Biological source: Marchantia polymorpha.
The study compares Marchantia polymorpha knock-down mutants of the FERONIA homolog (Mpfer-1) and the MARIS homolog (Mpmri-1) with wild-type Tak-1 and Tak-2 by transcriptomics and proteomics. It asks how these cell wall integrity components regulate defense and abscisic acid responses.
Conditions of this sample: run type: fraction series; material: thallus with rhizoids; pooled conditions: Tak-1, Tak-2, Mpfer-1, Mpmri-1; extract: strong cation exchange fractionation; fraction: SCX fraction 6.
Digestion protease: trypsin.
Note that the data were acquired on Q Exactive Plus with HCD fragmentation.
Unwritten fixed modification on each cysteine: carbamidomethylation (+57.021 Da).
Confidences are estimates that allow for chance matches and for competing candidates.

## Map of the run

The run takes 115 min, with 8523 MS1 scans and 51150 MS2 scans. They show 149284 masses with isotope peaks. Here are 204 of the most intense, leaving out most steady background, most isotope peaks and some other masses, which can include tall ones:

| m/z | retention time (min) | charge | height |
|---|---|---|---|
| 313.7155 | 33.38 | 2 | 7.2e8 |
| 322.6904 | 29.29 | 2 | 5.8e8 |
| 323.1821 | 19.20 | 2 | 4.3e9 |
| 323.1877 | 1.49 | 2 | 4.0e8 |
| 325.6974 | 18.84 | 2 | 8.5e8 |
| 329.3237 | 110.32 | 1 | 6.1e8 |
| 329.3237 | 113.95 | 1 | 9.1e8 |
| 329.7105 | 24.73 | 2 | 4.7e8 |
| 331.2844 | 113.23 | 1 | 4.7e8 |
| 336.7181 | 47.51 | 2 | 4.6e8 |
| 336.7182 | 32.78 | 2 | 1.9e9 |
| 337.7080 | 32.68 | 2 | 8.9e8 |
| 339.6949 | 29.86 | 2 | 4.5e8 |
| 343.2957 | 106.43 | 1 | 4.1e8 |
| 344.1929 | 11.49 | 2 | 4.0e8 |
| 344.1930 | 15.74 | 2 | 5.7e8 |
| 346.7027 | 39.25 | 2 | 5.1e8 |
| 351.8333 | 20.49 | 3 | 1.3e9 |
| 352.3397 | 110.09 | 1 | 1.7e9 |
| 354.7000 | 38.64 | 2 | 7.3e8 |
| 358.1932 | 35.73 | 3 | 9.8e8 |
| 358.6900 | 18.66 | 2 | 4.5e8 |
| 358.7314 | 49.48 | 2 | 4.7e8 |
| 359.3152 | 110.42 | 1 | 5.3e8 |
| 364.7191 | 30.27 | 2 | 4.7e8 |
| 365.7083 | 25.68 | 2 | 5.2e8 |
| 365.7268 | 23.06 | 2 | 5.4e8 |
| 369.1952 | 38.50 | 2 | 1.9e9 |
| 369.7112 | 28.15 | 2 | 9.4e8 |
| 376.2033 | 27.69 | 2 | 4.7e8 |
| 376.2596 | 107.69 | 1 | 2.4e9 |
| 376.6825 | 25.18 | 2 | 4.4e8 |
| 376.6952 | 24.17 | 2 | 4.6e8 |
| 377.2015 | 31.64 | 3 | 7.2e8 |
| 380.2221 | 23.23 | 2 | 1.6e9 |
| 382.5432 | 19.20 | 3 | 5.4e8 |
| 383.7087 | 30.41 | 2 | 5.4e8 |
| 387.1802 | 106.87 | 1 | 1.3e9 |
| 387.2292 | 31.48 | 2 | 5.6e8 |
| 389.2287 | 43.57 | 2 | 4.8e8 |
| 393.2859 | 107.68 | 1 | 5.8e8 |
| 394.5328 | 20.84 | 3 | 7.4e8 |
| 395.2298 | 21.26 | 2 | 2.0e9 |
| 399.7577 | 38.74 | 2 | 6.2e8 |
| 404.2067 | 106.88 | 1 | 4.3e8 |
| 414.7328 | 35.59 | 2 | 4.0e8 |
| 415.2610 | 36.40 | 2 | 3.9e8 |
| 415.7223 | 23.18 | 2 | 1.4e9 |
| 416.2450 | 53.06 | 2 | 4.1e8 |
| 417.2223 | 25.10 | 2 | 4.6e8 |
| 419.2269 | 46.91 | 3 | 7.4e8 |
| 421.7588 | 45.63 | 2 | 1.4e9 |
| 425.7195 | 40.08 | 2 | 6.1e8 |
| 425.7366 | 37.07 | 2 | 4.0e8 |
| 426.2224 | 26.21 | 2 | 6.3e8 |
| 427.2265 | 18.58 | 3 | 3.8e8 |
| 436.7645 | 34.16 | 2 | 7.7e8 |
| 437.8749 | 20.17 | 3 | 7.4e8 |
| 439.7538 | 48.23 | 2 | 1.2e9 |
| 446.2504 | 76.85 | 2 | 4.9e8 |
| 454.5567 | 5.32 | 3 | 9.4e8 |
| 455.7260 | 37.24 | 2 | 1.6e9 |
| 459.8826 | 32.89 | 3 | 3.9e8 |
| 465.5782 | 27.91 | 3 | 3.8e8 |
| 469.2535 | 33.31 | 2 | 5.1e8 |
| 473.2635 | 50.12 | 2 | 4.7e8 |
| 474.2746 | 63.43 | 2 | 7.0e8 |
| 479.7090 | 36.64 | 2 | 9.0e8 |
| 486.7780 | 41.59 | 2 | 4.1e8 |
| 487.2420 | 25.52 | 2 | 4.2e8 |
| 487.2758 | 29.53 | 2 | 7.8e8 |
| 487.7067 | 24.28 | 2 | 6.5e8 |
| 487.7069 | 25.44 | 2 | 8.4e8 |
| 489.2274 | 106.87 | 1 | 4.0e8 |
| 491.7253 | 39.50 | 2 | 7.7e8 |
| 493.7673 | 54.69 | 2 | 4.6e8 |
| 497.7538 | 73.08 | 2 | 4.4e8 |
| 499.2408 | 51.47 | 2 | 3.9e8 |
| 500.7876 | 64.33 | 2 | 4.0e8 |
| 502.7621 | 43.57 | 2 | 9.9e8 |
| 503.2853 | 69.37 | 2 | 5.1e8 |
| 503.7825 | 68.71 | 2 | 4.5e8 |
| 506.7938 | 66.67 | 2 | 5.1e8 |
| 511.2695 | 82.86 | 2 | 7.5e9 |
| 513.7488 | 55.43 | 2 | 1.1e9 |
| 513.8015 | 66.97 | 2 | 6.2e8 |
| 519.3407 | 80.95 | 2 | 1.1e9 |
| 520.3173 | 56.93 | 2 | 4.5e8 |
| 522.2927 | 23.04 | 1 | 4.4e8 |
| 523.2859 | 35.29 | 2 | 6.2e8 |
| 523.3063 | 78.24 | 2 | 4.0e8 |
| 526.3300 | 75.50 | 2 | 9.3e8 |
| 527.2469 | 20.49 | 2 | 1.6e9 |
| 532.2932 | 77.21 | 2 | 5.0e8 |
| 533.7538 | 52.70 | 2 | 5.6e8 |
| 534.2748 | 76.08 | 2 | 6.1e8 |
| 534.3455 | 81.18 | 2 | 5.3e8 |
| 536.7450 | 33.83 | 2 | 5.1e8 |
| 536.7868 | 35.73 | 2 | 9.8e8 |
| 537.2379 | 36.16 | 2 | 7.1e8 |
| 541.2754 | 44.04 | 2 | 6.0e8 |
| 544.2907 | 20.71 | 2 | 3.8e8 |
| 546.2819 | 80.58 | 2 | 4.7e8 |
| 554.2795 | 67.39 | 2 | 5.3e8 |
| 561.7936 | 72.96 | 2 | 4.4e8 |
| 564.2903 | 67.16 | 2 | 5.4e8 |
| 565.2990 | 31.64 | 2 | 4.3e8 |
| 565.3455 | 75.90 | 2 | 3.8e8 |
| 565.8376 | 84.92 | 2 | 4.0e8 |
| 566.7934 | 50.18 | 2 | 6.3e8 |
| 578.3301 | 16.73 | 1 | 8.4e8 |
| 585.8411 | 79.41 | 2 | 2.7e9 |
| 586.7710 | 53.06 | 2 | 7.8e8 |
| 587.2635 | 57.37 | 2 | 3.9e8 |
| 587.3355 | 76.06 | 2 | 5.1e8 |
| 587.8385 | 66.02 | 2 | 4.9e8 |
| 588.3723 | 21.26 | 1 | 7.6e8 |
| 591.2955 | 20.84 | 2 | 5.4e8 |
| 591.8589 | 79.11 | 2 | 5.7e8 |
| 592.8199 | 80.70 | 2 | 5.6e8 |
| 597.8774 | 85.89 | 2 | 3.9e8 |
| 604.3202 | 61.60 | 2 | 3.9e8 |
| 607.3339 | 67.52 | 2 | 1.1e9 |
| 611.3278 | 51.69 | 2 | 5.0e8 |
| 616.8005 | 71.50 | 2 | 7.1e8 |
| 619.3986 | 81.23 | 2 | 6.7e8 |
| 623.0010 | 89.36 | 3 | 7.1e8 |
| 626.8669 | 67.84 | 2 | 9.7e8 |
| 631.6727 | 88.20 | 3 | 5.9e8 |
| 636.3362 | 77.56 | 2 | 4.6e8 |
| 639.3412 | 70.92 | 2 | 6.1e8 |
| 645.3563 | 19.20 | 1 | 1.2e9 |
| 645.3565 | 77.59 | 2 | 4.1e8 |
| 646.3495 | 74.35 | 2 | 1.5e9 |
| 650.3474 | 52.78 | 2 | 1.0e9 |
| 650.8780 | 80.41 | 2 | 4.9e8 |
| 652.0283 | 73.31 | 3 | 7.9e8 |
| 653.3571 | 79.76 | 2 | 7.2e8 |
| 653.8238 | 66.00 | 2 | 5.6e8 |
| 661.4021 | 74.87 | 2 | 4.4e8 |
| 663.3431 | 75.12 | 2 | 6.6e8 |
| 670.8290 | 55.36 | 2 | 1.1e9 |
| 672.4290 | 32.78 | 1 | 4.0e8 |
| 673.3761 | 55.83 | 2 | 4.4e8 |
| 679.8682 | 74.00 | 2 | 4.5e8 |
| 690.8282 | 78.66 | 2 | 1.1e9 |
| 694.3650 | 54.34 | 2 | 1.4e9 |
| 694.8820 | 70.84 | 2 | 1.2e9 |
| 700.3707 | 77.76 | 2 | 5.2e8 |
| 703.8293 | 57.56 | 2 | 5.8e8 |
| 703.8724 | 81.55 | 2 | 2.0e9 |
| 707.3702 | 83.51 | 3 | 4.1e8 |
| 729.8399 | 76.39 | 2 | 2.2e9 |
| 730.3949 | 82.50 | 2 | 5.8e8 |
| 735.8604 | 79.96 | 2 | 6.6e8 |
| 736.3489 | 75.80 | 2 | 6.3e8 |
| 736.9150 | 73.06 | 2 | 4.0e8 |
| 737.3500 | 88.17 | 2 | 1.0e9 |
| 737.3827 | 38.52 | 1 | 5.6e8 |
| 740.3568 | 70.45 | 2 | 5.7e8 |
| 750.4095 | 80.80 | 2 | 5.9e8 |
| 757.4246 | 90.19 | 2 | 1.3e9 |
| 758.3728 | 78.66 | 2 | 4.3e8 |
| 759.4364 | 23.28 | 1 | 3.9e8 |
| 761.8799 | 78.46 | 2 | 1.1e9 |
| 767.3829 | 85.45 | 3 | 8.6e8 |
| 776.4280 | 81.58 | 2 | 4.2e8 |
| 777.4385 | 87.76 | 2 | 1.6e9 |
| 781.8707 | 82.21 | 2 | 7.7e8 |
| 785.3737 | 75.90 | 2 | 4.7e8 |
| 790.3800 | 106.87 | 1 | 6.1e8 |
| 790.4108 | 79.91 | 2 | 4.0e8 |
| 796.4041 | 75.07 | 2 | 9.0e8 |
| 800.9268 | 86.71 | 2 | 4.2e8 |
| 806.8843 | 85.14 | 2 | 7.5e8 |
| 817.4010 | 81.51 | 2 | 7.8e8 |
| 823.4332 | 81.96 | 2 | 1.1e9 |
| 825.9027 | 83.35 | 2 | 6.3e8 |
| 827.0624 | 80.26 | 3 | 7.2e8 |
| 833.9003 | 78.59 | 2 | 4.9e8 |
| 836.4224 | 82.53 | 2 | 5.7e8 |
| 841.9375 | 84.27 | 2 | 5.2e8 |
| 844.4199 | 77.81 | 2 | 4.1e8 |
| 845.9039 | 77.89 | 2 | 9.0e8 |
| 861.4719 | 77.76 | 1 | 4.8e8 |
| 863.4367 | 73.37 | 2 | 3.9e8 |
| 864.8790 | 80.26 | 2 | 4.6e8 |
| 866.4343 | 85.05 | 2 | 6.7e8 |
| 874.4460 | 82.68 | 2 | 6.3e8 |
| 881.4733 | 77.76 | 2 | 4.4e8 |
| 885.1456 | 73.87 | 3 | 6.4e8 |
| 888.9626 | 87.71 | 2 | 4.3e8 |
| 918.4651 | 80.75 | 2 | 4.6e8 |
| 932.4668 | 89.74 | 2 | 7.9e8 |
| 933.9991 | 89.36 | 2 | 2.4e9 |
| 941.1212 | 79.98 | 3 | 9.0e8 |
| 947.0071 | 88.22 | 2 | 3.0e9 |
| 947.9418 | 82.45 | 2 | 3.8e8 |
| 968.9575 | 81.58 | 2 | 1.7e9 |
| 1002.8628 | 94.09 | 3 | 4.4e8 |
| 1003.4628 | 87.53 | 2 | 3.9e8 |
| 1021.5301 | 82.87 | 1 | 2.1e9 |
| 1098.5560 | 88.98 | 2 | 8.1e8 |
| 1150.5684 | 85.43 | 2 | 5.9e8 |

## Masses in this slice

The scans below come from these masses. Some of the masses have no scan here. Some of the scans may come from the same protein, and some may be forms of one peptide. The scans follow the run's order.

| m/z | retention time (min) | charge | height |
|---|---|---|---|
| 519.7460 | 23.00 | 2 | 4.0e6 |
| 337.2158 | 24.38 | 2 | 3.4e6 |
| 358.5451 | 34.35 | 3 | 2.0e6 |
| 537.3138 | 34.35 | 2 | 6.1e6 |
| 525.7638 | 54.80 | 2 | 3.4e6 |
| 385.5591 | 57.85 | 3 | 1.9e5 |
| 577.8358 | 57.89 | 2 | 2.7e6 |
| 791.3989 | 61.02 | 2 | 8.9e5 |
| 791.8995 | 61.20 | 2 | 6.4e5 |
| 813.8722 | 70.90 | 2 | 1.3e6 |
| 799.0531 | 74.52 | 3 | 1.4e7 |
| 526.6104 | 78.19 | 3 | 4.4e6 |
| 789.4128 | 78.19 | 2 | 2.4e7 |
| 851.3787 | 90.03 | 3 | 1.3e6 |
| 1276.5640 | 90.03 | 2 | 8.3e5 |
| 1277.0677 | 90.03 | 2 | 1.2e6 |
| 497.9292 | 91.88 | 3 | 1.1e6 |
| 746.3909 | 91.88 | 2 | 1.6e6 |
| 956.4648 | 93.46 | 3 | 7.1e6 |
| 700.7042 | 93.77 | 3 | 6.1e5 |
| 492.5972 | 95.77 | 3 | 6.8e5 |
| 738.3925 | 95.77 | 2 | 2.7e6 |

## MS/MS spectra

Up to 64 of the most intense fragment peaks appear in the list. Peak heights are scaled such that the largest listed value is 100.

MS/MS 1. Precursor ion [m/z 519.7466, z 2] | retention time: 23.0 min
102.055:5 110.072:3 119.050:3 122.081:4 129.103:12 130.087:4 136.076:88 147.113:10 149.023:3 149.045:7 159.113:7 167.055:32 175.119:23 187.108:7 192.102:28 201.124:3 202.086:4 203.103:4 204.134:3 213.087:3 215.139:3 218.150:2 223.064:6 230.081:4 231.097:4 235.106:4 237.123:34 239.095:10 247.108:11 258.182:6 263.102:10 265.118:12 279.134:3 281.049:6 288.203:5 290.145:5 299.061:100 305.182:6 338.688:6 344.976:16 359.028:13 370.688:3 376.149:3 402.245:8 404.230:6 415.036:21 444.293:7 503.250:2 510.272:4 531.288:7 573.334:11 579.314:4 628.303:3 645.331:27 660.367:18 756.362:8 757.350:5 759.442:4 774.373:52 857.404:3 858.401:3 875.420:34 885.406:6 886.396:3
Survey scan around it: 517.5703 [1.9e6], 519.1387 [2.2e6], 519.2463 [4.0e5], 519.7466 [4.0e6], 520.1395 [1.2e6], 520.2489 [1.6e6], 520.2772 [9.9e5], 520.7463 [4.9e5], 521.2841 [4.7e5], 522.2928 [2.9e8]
Rank 1: YTENENLR (99%)
Protein: Conserved oligomeric Golgi complex subunit 1 (AXG93_2269s1150, A0A176VIL8)
Ions assigned: {"imm. E": 102.055, "imm. Y": 136.076, "y1": 175.119, "int. TE-CO": 203.103, "int. TE-H2O": 213.087, "int. TE": 231.097, "a2": 237.123, "b2-H2O": 247.108, "b2": 265.118, "y2": 288.203, "b3-H2O": 376.149, "y3": 402.245, "y4": 531.288, "y5-NH3": 628.303, "y5": 645.331, "y6-H2O": 756.362, "y6-NH3": 757.350, "y6": 774.373, "y7-H2O": 857.404, "y7-NH3": 858.401, "y7": 875.420}

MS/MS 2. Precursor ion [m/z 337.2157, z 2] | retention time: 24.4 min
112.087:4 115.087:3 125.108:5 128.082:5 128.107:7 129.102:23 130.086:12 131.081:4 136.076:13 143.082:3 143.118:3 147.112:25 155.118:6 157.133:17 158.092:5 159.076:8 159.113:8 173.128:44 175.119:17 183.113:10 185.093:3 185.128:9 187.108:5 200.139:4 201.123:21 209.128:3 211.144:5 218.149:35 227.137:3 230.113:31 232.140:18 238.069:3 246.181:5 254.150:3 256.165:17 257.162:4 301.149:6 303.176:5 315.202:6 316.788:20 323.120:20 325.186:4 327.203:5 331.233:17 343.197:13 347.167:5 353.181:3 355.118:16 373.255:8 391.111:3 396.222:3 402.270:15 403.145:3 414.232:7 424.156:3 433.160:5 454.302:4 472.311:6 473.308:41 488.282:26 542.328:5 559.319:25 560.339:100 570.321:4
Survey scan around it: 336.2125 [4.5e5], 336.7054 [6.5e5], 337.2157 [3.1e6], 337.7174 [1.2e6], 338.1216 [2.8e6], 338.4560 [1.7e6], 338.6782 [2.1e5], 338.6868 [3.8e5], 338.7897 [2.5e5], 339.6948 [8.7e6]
Rank 1: LSAALAK (99%)
Protein: Conserved oligomeric Golgi complex subunit 1 (AXG93_2269s1150, A0A176VIL8)
Ions assigned: {"int. AA-CO": 115.087, "y1-H2O": 129.102, "y1-NH3": 130.086, "int. SA-CO": 131.081, "int. AA": 143.082, "y1": 147.112, "int. AL-CO": 157.133, "int. SA": 159.076, "a2": 173.128, "b2-H2O": 183.113, "int. AL": 185.128, "y2-H2O": 200.139, "b2": 201.123, "y2": 218.149, "int. SAA": 230.113, "b3-H2O": 254.150, "int. AAL": 256.165, "a4": 315.202, "b4-H2O": 325.186, "int. AALA": 327.203, "y3": 331.233, "b4": 343.197, "y4": 402.270, "y5": 473.308, "y6-H2O": 542.328, "y6": 560.339}

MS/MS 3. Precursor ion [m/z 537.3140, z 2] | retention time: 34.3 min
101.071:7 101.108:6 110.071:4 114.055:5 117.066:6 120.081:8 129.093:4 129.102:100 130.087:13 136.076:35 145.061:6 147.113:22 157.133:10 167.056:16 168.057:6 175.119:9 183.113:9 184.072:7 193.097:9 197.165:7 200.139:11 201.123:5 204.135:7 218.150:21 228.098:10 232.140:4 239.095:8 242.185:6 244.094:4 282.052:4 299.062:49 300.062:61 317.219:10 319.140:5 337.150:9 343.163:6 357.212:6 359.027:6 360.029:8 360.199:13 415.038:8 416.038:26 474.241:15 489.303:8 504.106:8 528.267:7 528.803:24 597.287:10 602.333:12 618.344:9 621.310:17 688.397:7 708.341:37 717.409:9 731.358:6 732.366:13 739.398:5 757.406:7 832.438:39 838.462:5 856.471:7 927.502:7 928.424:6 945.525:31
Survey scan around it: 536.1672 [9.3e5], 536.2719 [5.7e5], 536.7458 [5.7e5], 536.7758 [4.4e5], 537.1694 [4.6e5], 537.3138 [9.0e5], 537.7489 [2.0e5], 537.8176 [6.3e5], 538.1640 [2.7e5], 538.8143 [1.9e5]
Rank 1: KLDVEATVAK (99%)
Protein: CRAL-TRIO domain-containing protein (Mp_4g01620, A0AAF6B585)
Ions assigned: {"a1": 101.108, "y1-H2O": 129.102, "y1-NH3": 130.087, "y1": 147.113, "y2-H2O": 200.139, "y2-NH3": 201.123, "y2": 218.150, "b2": 242.185, "y3": 317.219, "b3": 357.212, "y5": 489.303, "precursor-NH3++": 528.803, "y6": 618.344, "y7": 717.409, "b7-H2O": 739.398, "b7": 757.406, "y8": 832.438, "b8-H2O": 838.462, "b8": 856.471, "b9": 927.502, "y9": 945.525}
Another precursor seems to contribute: GSGYSFNGAGR, 2+, precursor 536.74. Ions: b2 145.061, y1 175.119, y2 232.140, y4 360.199, y5 474.241, y6 621.310, y7 708.341, y9 928.424

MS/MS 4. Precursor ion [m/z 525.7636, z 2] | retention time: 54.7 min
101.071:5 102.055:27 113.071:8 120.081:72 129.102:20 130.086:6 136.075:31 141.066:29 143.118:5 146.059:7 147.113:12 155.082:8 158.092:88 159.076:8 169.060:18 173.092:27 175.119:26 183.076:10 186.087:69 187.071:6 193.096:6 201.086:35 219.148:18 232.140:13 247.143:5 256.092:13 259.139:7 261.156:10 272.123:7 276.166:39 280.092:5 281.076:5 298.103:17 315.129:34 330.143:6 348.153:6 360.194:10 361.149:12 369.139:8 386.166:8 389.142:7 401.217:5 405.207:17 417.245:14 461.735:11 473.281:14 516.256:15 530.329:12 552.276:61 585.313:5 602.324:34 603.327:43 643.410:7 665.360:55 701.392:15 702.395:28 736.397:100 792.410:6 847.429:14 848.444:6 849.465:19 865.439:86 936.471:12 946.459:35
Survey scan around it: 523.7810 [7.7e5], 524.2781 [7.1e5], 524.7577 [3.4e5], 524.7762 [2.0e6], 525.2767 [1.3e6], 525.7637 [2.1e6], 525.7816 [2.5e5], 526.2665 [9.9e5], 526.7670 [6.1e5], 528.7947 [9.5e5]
Rank 1: NAEALFETR (99%)
Protein: Conserved oligomeric Golgi complex subunit 1 (AXG93_2269s1150, A0A176VIL8)
Ions assigned: {"imm. E": 102.055, "imm. F": 120.081, "a2": 158.092, "b2-NH3": 169.060, "y1": 175.119, "b2": 186.087, "y2-NH3": 259.139, "int. AEA": 272.123, "y2": 276.166, "b3-NH3": 298.103, "b3": 315.129, "b4-NH3": 369.139, "b4": 386.166, "y3": 405.207, "y4": 552.276, "y5": 665.360, "y6": 736.397, "y7-H2O": 847.429, "y7": 865.439, "y8": 936.471}
Another precursor seems to contribute: EAFVELQGR, 2+, precursor 524.78. Ions: b2 201.086, y2 232.140, b3 348.153, y4 473.281, y5 602.324, y6 701.392

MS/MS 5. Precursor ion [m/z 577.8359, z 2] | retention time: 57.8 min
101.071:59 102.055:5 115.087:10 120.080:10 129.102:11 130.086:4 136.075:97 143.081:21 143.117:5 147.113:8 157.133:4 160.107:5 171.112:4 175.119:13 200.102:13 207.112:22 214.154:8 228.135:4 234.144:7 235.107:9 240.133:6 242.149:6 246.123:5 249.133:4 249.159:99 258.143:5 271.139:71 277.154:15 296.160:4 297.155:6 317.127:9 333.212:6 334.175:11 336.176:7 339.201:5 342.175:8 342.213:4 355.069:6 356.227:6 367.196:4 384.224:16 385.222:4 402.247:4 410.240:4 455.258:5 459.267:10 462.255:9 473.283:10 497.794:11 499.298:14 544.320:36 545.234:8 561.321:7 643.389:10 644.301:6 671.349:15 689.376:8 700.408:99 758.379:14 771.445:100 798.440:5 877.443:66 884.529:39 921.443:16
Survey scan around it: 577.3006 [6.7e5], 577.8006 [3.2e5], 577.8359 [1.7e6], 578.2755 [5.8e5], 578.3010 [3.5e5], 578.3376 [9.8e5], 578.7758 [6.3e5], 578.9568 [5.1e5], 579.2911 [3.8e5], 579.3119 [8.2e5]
Rank 1: AAQIAGVAANLR (99%)
Protein: Tyrosine decarboxylase (AXG93_4193s1120, A0A176W5A8)
Ions assigned: {"imm. Q": 101.071, "a2": 115.087, "b2": 143.081, "y1": 175.119, "int. AGV": 228.135, "int. IAG": 242.149, "b3": 271.139, "a4": 356.227, "b4-NH3": 367.196, "b4": 384.224, "y3-NH3": 385.222, "y3": 402.247, "b5": 455.258, "y4": 473.283, "y5": 544.320, "y6": 643.389, "y7": 700.408, "y8": 771.445, "y9": 884.529}
Another precursor seems to contribute: SFYSPDLGNR, 2+, precursor 578.28. Ions: b2 235.107, y4 459.267, y6 671.349, y7 758.379, y8 921.443

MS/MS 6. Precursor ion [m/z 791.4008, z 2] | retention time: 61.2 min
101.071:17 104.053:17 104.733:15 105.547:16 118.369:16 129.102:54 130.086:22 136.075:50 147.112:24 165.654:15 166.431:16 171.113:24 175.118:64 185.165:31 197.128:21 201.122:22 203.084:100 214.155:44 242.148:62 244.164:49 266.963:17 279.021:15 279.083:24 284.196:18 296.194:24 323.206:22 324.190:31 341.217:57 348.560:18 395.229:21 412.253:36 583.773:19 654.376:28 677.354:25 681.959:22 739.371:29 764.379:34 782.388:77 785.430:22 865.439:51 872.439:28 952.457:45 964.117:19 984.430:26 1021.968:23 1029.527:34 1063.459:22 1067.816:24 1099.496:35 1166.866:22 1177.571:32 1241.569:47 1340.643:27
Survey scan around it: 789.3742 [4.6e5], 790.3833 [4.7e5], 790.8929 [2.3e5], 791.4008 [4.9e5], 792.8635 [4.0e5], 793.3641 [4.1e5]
Rank 1: QLVAAM[Oxidation]STSPEYLR (99%)
Protein: Tyrosine decarboxylase (AXG93_4193s1120, A0A176W5A8)
Ions assigned: {"a1": 101.071, "imm. M": 104.053, "imm. Y": 136.075, "int. VA": 171.113, "y1": 175.118, "a2": 214.155, "b2": 242.148, "int. LVA": 284.196, "b3-H2O": 323.206, "b3-NH3": 324.190, "b3": 341.217, "b4-NH3": 395.229, "b4": 412.253, "y5": 677.354, "y6": 764.379, "precursor-H2O++": 782.388, "y7": 865.439, "y8": 952.457, "y9": 1099.496, "y11-CH4SO": 1177.571, "y11": 1241.569, "y12": 1340.643}

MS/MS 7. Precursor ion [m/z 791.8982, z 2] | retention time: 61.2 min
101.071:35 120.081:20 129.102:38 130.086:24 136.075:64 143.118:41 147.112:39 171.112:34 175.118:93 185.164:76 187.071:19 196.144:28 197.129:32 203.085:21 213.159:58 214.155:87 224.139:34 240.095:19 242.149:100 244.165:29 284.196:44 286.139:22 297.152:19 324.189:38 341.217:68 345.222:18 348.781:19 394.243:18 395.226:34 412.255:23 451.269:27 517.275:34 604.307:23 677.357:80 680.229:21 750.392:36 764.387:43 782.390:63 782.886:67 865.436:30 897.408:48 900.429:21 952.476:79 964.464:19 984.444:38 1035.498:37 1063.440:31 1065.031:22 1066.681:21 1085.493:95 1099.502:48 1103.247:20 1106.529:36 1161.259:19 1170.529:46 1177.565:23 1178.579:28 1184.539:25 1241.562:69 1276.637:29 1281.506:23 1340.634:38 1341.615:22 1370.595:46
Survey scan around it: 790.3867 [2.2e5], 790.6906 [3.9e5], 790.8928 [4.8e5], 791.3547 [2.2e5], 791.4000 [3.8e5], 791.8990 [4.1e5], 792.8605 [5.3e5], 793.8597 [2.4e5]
Rank 1: QLVAAM[Oxidation]STSPEYLR as its M+1 isotope (90%)
Protein: Tyrosine decarboxylase (AXG93_4193s1120, A0A176W5A8)
Ions assigned: {"a1": 101.071, "imm. Y": 136.075, "int. VA-CO": 143.118, "int. VA": 171.112, "y1": 175.118, "int. LV-CO": 185.164, "int. LV": 213.159, "a2": 214.155, "b2-H2O": 224.139, "b2": 242.149, "int. LVA": 284.196, "int. TSP": 286.139, "b3-NH3": 324.189, "b3": 341.217, "b4-H2O": 394.243, "b4-NH3": 395.226, "b4": 412.255, "y3": 451.269, "y5": 677.357, "y6": 764.387, "precursor-H2O++": 782.390, "precursor-NH3++": 782.886, "y7": 865.436, "y8": 952.476, "y9-CH4SO": 1035.498, "y9": 1099.502, "y10": 1170.529, "y11": 1241.562, "y12-CH4SO": 1276.637, "y12": 1340.634}

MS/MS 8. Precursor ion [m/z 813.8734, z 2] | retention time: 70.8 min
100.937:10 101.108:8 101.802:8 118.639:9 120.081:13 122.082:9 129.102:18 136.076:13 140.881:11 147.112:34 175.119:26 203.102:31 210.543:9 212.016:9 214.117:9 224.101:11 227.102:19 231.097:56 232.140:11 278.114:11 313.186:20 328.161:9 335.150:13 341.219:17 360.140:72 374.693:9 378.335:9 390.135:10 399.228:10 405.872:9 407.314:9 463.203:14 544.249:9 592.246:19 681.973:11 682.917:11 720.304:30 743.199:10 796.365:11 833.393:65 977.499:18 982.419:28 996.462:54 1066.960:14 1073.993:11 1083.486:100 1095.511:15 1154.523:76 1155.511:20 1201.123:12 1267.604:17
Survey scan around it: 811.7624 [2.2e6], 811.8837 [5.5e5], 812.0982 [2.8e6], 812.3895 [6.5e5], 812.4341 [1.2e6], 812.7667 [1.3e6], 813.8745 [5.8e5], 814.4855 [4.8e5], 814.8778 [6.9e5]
Rank 1: TEELASYLQEQCR (99%)
Protein: Conserved oligomeric Golgi complex subunit 1 (AXG93_2269s1150, A0A176VIL8)
Ions assigned: {"imm. Y": 136.076, "y1": 175.119, "a2": 203.102, "b2": 231.097, "y2": 335.150, "b3": 360.140, "y3": 463.203, "y4": 592.246, "y5": 720.304, "y6": 833.393, "y7": 996.462, "y8": 1083.486, "y9": 1154.523, "y10": 1267.604}

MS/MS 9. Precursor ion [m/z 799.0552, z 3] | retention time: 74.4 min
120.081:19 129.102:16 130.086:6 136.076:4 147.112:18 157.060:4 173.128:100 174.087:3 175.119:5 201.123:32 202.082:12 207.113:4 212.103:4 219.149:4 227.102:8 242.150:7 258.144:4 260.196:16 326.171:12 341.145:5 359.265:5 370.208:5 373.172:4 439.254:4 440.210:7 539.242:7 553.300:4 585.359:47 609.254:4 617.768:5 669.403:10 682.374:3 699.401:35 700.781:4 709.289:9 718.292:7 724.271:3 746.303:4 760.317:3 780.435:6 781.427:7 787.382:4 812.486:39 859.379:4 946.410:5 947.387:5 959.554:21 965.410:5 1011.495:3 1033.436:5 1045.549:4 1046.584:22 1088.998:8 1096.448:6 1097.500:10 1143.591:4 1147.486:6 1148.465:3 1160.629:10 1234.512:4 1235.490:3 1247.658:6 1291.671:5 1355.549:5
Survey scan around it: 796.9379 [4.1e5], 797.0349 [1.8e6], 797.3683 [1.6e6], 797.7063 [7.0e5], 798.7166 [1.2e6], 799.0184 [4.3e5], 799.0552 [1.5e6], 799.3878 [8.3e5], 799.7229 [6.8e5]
Rank 1: SLGDEKDNSSNSNSFLNPEVIK as its M+1 isotope (99%)
Protein: Conserved oligomeric Golgi complex subunit 1 (AXG93_2269s1150, A0A176VIL8)
Ions assigned: {"imm. F": 120.081, "y1-H2O": 129.102, "y1-NH3": 130.086, "y1": 147.112, "a2": 173.128, "int. NS-CO": 174.087, "b2": 201.123, "int. NS": 202.082, "int. NP": 212.103, "int. PE": 227.102, "b3": 258.144, "y2": 260.196, "int. PEV": 326.171, "int. NPE": 341.145, "y3": 359.265, "b4": 373.172, "int. PEVI": 439.254, "int. NPEV": 440.210, "y5": 585.359, "b12-NH3++": 609.254, "b12++": 617.768, "y6-NH3": 682.374, "y6": 699.401, "b14-H2O++": 709.289, "b14++": 718.292, "y7": 812.486, "b8": 859.379, "b9": 946.410, "y8": 959.554, "y18++": 1011.495, "b10": 1033.436, "y9": 1046.584, "y20-NH3++": 1088.998, "y10-NH3": 1143.591, "b11": 1147.486, "y10": 1160.629, "b12": 1234.512, "y11": 1247.658}

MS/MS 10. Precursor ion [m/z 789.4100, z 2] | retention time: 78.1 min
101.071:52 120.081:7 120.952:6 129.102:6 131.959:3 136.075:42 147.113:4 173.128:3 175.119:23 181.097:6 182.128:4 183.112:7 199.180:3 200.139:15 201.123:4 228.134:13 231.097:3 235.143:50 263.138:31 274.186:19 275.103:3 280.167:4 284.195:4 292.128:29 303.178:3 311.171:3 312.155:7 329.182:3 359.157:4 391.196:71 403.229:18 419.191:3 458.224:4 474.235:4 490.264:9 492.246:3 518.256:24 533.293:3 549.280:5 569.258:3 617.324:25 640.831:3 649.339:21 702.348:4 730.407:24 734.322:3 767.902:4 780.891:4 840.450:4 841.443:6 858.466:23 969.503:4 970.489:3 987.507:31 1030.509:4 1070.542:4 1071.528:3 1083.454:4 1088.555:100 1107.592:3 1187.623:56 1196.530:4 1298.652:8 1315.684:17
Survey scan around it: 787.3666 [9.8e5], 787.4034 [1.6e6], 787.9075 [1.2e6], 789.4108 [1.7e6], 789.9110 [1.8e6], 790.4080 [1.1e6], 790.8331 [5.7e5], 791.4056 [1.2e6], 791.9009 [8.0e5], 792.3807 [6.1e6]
Rank 1: VYQVTEQLVDEVR (99%)
Protein: CRAL-TRIO domain-containing protein (Mp_4g01620, A0AAF6B585)
Ions assigned: {"imm. Q": 101.071, "imm. Y": 136.075, "int. VT-CO": 173.128, "y1": 175.119, "int. VT-H2O": 183.112, "int. QV-CO": 200.139, "int. VT": 201.123, "int. QV": 228.134, "int. TE": 231.097, "a2": 235.143, "b2": 263.138, "y2": 274.186, "int. YQ": 292.128, "int. QVT-H2O": 311.171, "int. QVT": 329.182, "int. TEQ": 359.157, "b3": 391.196, "y3": 403.229, "int. QVTE": 458.224, "b4": 490.264, "int. YQVT": 492.246, "y4": 518.256, "y5": 617.324, "y11-H2O++": 649.339, "b6-H2O": 702.348, "y6": 730.407, "precursor-NH3++": 780.891, "y7-H2O": 840.450, "y7-NH3": 841.443, "y7": 858.466, "y8-H2O": 969.503, "y8-NH3": 970.489, "y8": 987.507, "y9-H2O": 1070.542, "y9-NH3": 1071.528, "y9": 1088.555, "y10": 1187.623, "y11-NH3": 1298.652, "y11": 1315.684}

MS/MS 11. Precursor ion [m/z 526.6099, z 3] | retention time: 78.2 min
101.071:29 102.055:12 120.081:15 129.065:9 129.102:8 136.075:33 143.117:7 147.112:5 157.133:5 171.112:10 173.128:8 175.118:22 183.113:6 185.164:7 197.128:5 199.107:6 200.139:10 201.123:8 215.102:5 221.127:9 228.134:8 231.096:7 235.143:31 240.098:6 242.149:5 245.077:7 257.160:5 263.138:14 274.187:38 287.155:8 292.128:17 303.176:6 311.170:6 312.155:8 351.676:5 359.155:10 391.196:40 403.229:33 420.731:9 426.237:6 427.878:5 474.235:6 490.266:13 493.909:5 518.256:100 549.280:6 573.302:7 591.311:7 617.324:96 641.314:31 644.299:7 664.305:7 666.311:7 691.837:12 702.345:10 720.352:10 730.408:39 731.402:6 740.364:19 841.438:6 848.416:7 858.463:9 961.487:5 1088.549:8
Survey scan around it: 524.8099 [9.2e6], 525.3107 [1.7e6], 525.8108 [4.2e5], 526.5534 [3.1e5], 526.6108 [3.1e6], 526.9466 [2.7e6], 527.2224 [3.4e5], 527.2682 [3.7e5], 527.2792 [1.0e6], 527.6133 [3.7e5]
Same neutral mass as scan 10, in a different charge state and at about the same time. Shared peaks include that scan's y1, y2, y3, y4, y5, y6, y7 and y9.
Rank 1: VYQVTEQLVDEVR (99%)
Protein: CRAL-TRIO domain-containing protein (Mp_4g01620, A0AAF6B585)
Ions assigned: {"imm. Q": 101.071, "imm. E": 102.055, "imm. Y": 136.075, "int. VT-CO": 173.128, "y1": 175.118, "int. VT-H2O": 183.113, "int. QV-CO": 200.139, "int. VT": 201.123, "int. VD": 215.102, "int. QV": 228.134, "int. TE": 231.096, "a2": 235.143, "int. QL": 242.149, "int. DE": 245.077, "y2-NH3": 257.160, "b2": 263.138, "y2": 274.187, "int. YQ": 292.128, "int. TEQ": 359.155, "b3": 391.196, "y3": 403.229, "y7-H2O++": 420.731, "b4": 490.266, "y4": 518.256, "b5-H2O": 573.302, "b5": 591.311, "y5": 617.324, "b6-H2O": 702.345, "b6": 720.352, "y6": 730.408, "y7-NH3": 841.438, "b7": 848.416, "y7": 858.463, "b8": 961.487, "y9": 1088.549}

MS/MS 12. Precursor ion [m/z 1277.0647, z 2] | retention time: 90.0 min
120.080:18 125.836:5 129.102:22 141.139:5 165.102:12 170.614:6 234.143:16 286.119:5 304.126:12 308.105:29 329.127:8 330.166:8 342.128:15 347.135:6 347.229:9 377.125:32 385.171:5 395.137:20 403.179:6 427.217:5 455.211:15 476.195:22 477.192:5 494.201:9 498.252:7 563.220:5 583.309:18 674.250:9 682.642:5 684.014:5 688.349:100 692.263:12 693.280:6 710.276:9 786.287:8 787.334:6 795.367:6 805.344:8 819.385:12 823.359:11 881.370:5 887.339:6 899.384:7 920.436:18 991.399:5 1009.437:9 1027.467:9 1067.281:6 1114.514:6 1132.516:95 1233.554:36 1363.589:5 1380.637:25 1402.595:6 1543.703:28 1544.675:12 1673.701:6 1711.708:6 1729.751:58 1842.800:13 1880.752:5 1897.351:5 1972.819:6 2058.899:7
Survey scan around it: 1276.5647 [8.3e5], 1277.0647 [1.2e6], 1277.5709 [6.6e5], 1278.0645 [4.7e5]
Rank 1: FCSVSEIGEYFTPDTMPEDLKS as its M+1 isotope (99%)
Protein: CRAL-TRIO domain-containing protein (Mp_4g01620, A0AAF6B585)
Ions assigned: {"imm. F": 120.080, "y2": 234.143, "b2": 308.105, "int. CSV-H2O": 329.127, "int. SEI": 330.166, "int. PED": 342.128, "int. CSV": 347.135, "y3": 347.229, "b3-H2O": 377.125, "b3": 395.137, "int. SVSE": 403.179, "int. PEDL": 455.211, "b4-H2O": 476.195, "b4": 494.201, "b5-H2O": 563.220, "int. PEDLK": 583.309, "y6": 688.349, "b6-H2O": 692.263, "b6": 710.276, "a7": 795.367, "b7-H2O": 805.344, "y7": 819.385, "b7": 823.359, "y8": 920.436, "b9": 1009.437, "y10-H2O": 1114.514, "y10": 1132.516, "y11": 1233.554, "y12-NH3": 1363.589, "y12": 1380.637, "b12-H2O": 1402.595, "y13": 1543.703, "y15": 1729.751, "y18": 2058.899}

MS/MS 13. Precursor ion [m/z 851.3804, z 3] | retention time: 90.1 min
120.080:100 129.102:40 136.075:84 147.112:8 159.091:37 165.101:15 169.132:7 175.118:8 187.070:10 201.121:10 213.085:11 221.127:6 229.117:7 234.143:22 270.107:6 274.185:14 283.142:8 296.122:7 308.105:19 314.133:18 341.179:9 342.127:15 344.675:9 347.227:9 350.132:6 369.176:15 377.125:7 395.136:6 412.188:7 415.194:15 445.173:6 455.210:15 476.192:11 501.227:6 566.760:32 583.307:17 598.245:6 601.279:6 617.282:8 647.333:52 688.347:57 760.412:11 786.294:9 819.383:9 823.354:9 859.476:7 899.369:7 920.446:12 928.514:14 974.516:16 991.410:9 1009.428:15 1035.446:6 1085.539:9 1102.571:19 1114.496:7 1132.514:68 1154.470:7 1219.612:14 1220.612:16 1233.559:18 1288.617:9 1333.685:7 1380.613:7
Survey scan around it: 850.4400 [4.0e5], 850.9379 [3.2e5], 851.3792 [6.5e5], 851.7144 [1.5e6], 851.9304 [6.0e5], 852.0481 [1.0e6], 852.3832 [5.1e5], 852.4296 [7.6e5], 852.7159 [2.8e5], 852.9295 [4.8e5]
Rank 1: FCSVSEIGEYFTPDTMPEDLKS (99%)
Protein: CRAL-TRIO domain-containing protein (Mp_4g01620, A0AAF6B585)
Ions assigned: {"imm. F": 120.080, "imm. Y": 136.075, "int. GE": 187.070, "int. PD": 213.085, "y2": 234.143, "int. TPD-H2O": 296.122, "b2": 308.105, "int. TPD": 314.133, "int. PED": 342.127, "y6++": 344.675, "y3": 347.227, "int. GEY": 350.132, "b3-H2O": 377.125, "b3": 395.136, "int. PDTM": 445.173, "int. PEDL": 455.210, "b4-H2O": 476.192, "y10++": 566.760, "int. PEDLK": 583.307, "y11++": 617.282, "y6": 688.347, "y7": 819.383, "b7": 823.354, "b9-H2O": 991.410, "b9": 1009.428, "y9": 1035.446, "y10-H2O": 1114.496, "y10": 1132.514, "b10-H2O": 1154.470, "y11": 1233.559, "y12": 1380.613}
Another precursor seems to contribute: DIWWQDVIPSQSTK, 2+, precursor 851.93. Ions: y1 147.112, b2 229.117, b3 415.194, y6 647.333, y7 760.412, y10 1102.571

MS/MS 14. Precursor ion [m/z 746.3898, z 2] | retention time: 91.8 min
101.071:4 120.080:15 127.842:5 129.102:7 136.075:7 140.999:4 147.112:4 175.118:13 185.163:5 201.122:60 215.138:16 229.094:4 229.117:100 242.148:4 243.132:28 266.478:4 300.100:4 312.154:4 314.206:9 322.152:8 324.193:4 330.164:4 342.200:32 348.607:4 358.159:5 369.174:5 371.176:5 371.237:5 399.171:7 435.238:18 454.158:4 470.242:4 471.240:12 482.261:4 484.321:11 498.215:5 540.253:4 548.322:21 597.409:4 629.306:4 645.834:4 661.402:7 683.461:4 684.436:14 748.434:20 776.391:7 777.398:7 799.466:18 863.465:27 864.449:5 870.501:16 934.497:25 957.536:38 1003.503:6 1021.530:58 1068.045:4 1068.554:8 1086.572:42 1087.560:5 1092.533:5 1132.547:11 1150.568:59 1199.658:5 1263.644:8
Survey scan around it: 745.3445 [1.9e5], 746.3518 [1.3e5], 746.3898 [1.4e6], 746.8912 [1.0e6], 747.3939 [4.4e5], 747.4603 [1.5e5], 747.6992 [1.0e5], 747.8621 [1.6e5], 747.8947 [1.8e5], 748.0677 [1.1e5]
Rank 1: DLIESADSILLM[Oxidation]R (99%)
Protein: Conserved oligomeric Golgi complex subunit 1 (AXG93_2269s1150, A0A176VIL8)
Ions assigned: {"y1": 175.118, "a2": 201.122, "int. IE-CO": 215.138, "b2": 229.117, "int. IE": 243.132, "int. IES-H2O": 312.154, "a3": 314.206, "y2": 322.152, "b3-H2O": 324.193, "int. IES": 330.164, "b3": 342.200, "y3-CH4SO": 371.237, "y3": 435.238, "b4": 471.240, "y4-CH4SO": 484.321, "y4": 548.322, "b6": 629.306, "y5": 661.402, "y6-CH4SO": 684.436, "y6": 748.434, "y7-CH4SO": 799.466, "y7": 863.465, "y8-CH4SO": 870.501, "y8": 934.497, "y9-CH4SO": 957.536, "y9": 1021.530, "y10-CH4SO": 1086.572, "y10": 1150.568, "y11-CH4SO": 1199.658, "y11": 1263.644}

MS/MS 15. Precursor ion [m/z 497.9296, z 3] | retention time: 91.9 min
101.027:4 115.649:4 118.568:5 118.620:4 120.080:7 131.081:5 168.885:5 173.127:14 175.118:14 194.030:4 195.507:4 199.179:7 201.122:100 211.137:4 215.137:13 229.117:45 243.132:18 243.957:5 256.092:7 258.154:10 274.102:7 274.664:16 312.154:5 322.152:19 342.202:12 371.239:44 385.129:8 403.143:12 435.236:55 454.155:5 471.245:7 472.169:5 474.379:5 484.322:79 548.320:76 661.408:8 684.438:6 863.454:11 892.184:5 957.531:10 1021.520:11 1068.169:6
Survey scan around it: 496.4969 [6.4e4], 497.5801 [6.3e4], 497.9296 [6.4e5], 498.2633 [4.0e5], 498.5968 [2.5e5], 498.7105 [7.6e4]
Same neutral mass as scan 14, at another charge and at about the same time. The peaks in common include scan 14's b4, y1, y2, y3, y4, y5, y7 and y9.
Rank 1: DLIESADSILLM[Oxidation]R (99%)
Protein: Conserved oligomeric Golgi complex subunit 1 (AXG93_2269s1150, A0A176VIL8)
Ions assigned: {"y1": 175.118, "a2": 201.122, "int. IE-CO": 215.137, "b2": 229.117, "int. IE": 243.132, "int. SAD-H2O": 256.092, "y2-CH4SO": 258.154, "int. SAD": 274.102, "y4++": 274.664, "y2": 322.152, "b3": 342.202, "y3-CH4SO": 371.239, "int. ESAD": 403.143, "y3": 435.236, "b4": 471.245, "y4-CH4SO": 484.322, "y4": 548.320, "y5": 661.408, "y6-CH4SO": 684.438, "y7": 863.454, "y9-CH4SO": 957.531, "y9": 1021.520}

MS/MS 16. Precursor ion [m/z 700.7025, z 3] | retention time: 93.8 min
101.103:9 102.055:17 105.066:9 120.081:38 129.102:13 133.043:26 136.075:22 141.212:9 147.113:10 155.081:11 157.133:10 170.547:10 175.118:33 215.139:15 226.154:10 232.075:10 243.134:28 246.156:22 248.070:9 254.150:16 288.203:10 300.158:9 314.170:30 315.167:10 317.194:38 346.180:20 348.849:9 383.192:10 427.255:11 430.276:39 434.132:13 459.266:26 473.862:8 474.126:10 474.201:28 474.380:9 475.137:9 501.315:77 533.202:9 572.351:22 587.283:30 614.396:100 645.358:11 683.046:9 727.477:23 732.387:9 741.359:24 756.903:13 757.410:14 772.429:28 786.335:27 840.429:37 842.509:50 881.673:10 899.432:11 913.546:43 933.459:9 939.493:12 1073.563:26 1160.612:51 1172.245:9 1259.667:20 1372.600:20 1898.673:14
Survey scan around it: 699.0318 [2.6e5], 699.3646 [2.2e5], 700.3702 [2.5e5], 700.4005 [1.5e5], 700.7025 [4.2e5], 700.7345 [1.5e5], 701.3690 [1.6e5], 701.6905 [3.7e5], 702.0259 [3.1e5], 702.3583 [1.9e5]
Rank 1: IEALCPGVVSCADILALAAR as its M+1 isotope (99%)
Protein: Peroxidase (AXG93_3542s1000, A0A176VF45)
Ions assigned: {"imm. E": 102.055, "imm. C(cam)": 133.043, "int. PG": 155.081, "y1": 175.118, "a2": 215.139, "int. CA": 232.075, "b2": 243.134, "y2": 246.156, "int. SC": 248.070, "int. PGV": 254.150, "b3": 314.170, "y3": 317.194, "b4": 427.255, "y4": 430.276, "int. SCAD": 434.132, "int. EALC": 474.201, "y5": 501.315, "b5": 587.283, "y6": 614.396, "y7": 727.477, "b7": 741.359, "y15++": 756.903, "y15++ isotope": 757.410, "b8": 840.429, "y8": 842.509, "y9": 913.546, "b9": 939.493, "y10": 1073.563, "y11": 1160.612, "y12": 1259.667}

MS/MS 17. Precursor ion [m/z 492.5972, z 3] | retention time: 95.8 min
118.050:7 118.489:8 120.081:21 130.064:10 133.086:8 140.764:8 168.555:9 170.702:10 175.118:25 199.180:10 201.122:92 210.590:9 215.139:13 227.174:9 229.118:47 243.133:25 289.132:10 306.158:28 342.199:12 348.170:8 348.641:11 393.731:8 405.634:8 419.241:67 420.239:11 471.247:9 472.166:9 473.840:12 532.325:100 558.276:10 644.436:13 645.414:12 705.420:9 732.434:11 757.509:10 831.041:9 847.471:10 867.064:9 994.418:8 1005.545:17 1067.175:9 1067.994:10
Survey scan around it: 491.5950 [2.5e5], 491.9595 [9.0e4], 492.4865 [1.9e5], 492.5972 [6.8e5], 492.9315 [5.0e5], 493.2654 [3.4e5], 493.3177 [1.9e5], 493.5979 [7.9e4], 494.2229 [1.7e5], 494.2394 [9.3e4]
Against scan 14, this peptide measures about 16.00 Da lighter. Recurring here: that scan's b2, b3, b4 and y1. Moved by the same mass: scan 14's y2 to 306.158, y3 to 419.241, y4 to 532.325, y5 to 645.414, y6 to 732.434.
Rank 1: DLIESADSILLMR (99%)
Protein: Conserved oligomeric Golgi complex subunit 1 (AXG93_2269s1150, A0A176VIL8)
Ions assigned: {"y1": 175.118, "int. LI-CO": 199.180, "a2": 201.122, "int. IE-CO": 215.139, "int. LI": 227.174, "b2": 229.118, "int. IE": 243.133, "y2-NH3": 289.132, "y2": 306.158, "b3": 342.199, "y3": 419.241, "b4": 471.247, "y4": 532.325, "b5": 558.276, "y5": 645.414, "y6": 732.434, "y7": 847.471, "y9": 1005.545}

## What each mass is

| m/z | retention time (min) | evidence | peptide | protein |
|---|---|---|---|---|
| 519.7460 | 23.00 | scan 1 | YTENENLR | Conserved oligomeric Golgi complex subunit 1 (A0A176VIL8) |
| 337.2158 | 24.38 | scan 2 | LSAALAK | Conserved oligomeric Golgi complex subunit 1 (A0A176VIL8) |
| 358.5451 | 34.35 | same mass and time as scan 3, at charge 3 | KLDVEATVAK | CRAL-TRIO domain-containing protein (A0AAF6B585) |
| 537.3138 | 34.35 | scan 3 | KLDVEATVAK | CRAL-TRIO domain-containing protein (A0AAF6B585) |
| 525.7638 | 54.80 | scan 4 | NAEALFETR | Conserved oligomeric Golgi complex subunit 1 (A0A176VIL8) |
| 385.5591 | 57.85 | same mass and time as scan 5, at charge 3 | AAQIAGVAANLR | Tyrosine decarboxylase (A0A176W5A8) |
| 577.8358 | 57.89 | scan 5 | AAQIAGVAANLR | Tyrosine decarboxylase (A0A176W5A8) |
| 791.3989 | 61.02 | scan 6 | QLVAAM[Oxidation]STSPEYLR | Tyrosine decarboxylase (A0A176W5A8) |
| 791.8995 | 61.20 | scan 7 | QLVAAM[Oxidation]STSPEYLR as its M+1 isotope | Tyrosine decarboxylase (A0A176W5A8) |
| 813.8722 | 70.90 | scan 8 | TEELASYLQEQCR | Conserved oligomeric Golgi complex subunit 1 (A0A176VIL8) |
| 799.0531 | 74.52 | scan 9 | SLGDEKDNSSNSNSFLNPEVIK as its M+1 isotope | Conserved oligomeric Golgi complex subunit 1 (A0A176VIL8) |
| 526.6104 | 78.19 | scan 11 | VYQVTEQLVDEVR | CRAL-TRIO domain-containing protein (A0AAF6B585) |
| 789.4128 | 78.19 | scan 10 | VYQVTEQLVDEVR | CRAL-TRIO domain-containing protein (A0AAF6B585) |
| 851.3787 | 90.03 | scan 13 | FCSVSEIGEYFTPDTMPEDLKS | CRAL-TRIO domain-containing protein (A0AAF6B585) |
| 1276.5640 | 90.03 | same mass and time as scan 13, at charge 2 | FCSVSEIGEYFTPDTMPEDLKS | CRAL-TRIO domain-containing protein (A0AAF6B585) |
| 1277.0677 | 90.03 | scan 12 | FCSVSEIGEYFTPDTMPEDLKS as its M+1 isotope | CRAL-TRIO domain-containing protein (A0AAF6B585) |
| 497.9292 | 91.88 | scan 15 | DLIESADSILLM[Oxidation]R | Conserved oligomeric Golgi complex subunit 1 (A0A176VIL8) |
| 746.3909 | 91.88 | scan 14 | DLIESADSILLM[Oxidation]R | Conserved oligomeric Golgi complex subunit 1 (A0A176VIL8) |
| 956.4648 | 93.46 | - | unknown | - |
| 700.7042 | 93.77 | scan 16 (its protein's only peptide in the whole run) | IEALCPGVVSCADILALAAR as its M+1 isotope | Peroxidase (A0A176VF45) (rests on one peptide) |
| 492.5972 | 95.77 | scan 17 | DLIESADSILLMR | Conserved oligomeric Golgi complex subunit 1 (A0A176VIL8) |
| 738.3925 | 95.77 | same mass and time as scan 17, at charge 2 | DLIESADSILLMR | Conserved oligomeric Golgi complex subunit 1 (A0A176VIL8) |

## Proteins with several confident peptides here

- Scans 1, 2, 4, 8, 9, 14, 15 and 17: 6 peptides of Conserved oligomeric Golgi complex subunit 1 (AXG93_2269s1150, A0A176VIL8). These scans cover residues 18-26, 59-71, 512-519, 533-554, 583-595 and 669-675 of its 1209 residues.
- Scans 3, 10, 11, 12 and 13: 3 peptides of CRAL-TRIO domain-containing protein (Mp_4g01620, A0AAF6B585). These scans cover residues 75-87, 118-127 and 276-297 of its 297 residues.
- Scans 5, 6 and 7: 2 peptides of Tyrosine decarboxylase (AXG93_4193s1120, A0A176W5A8). These scans cover residues 233-244 and 360-373 of its 523 residues.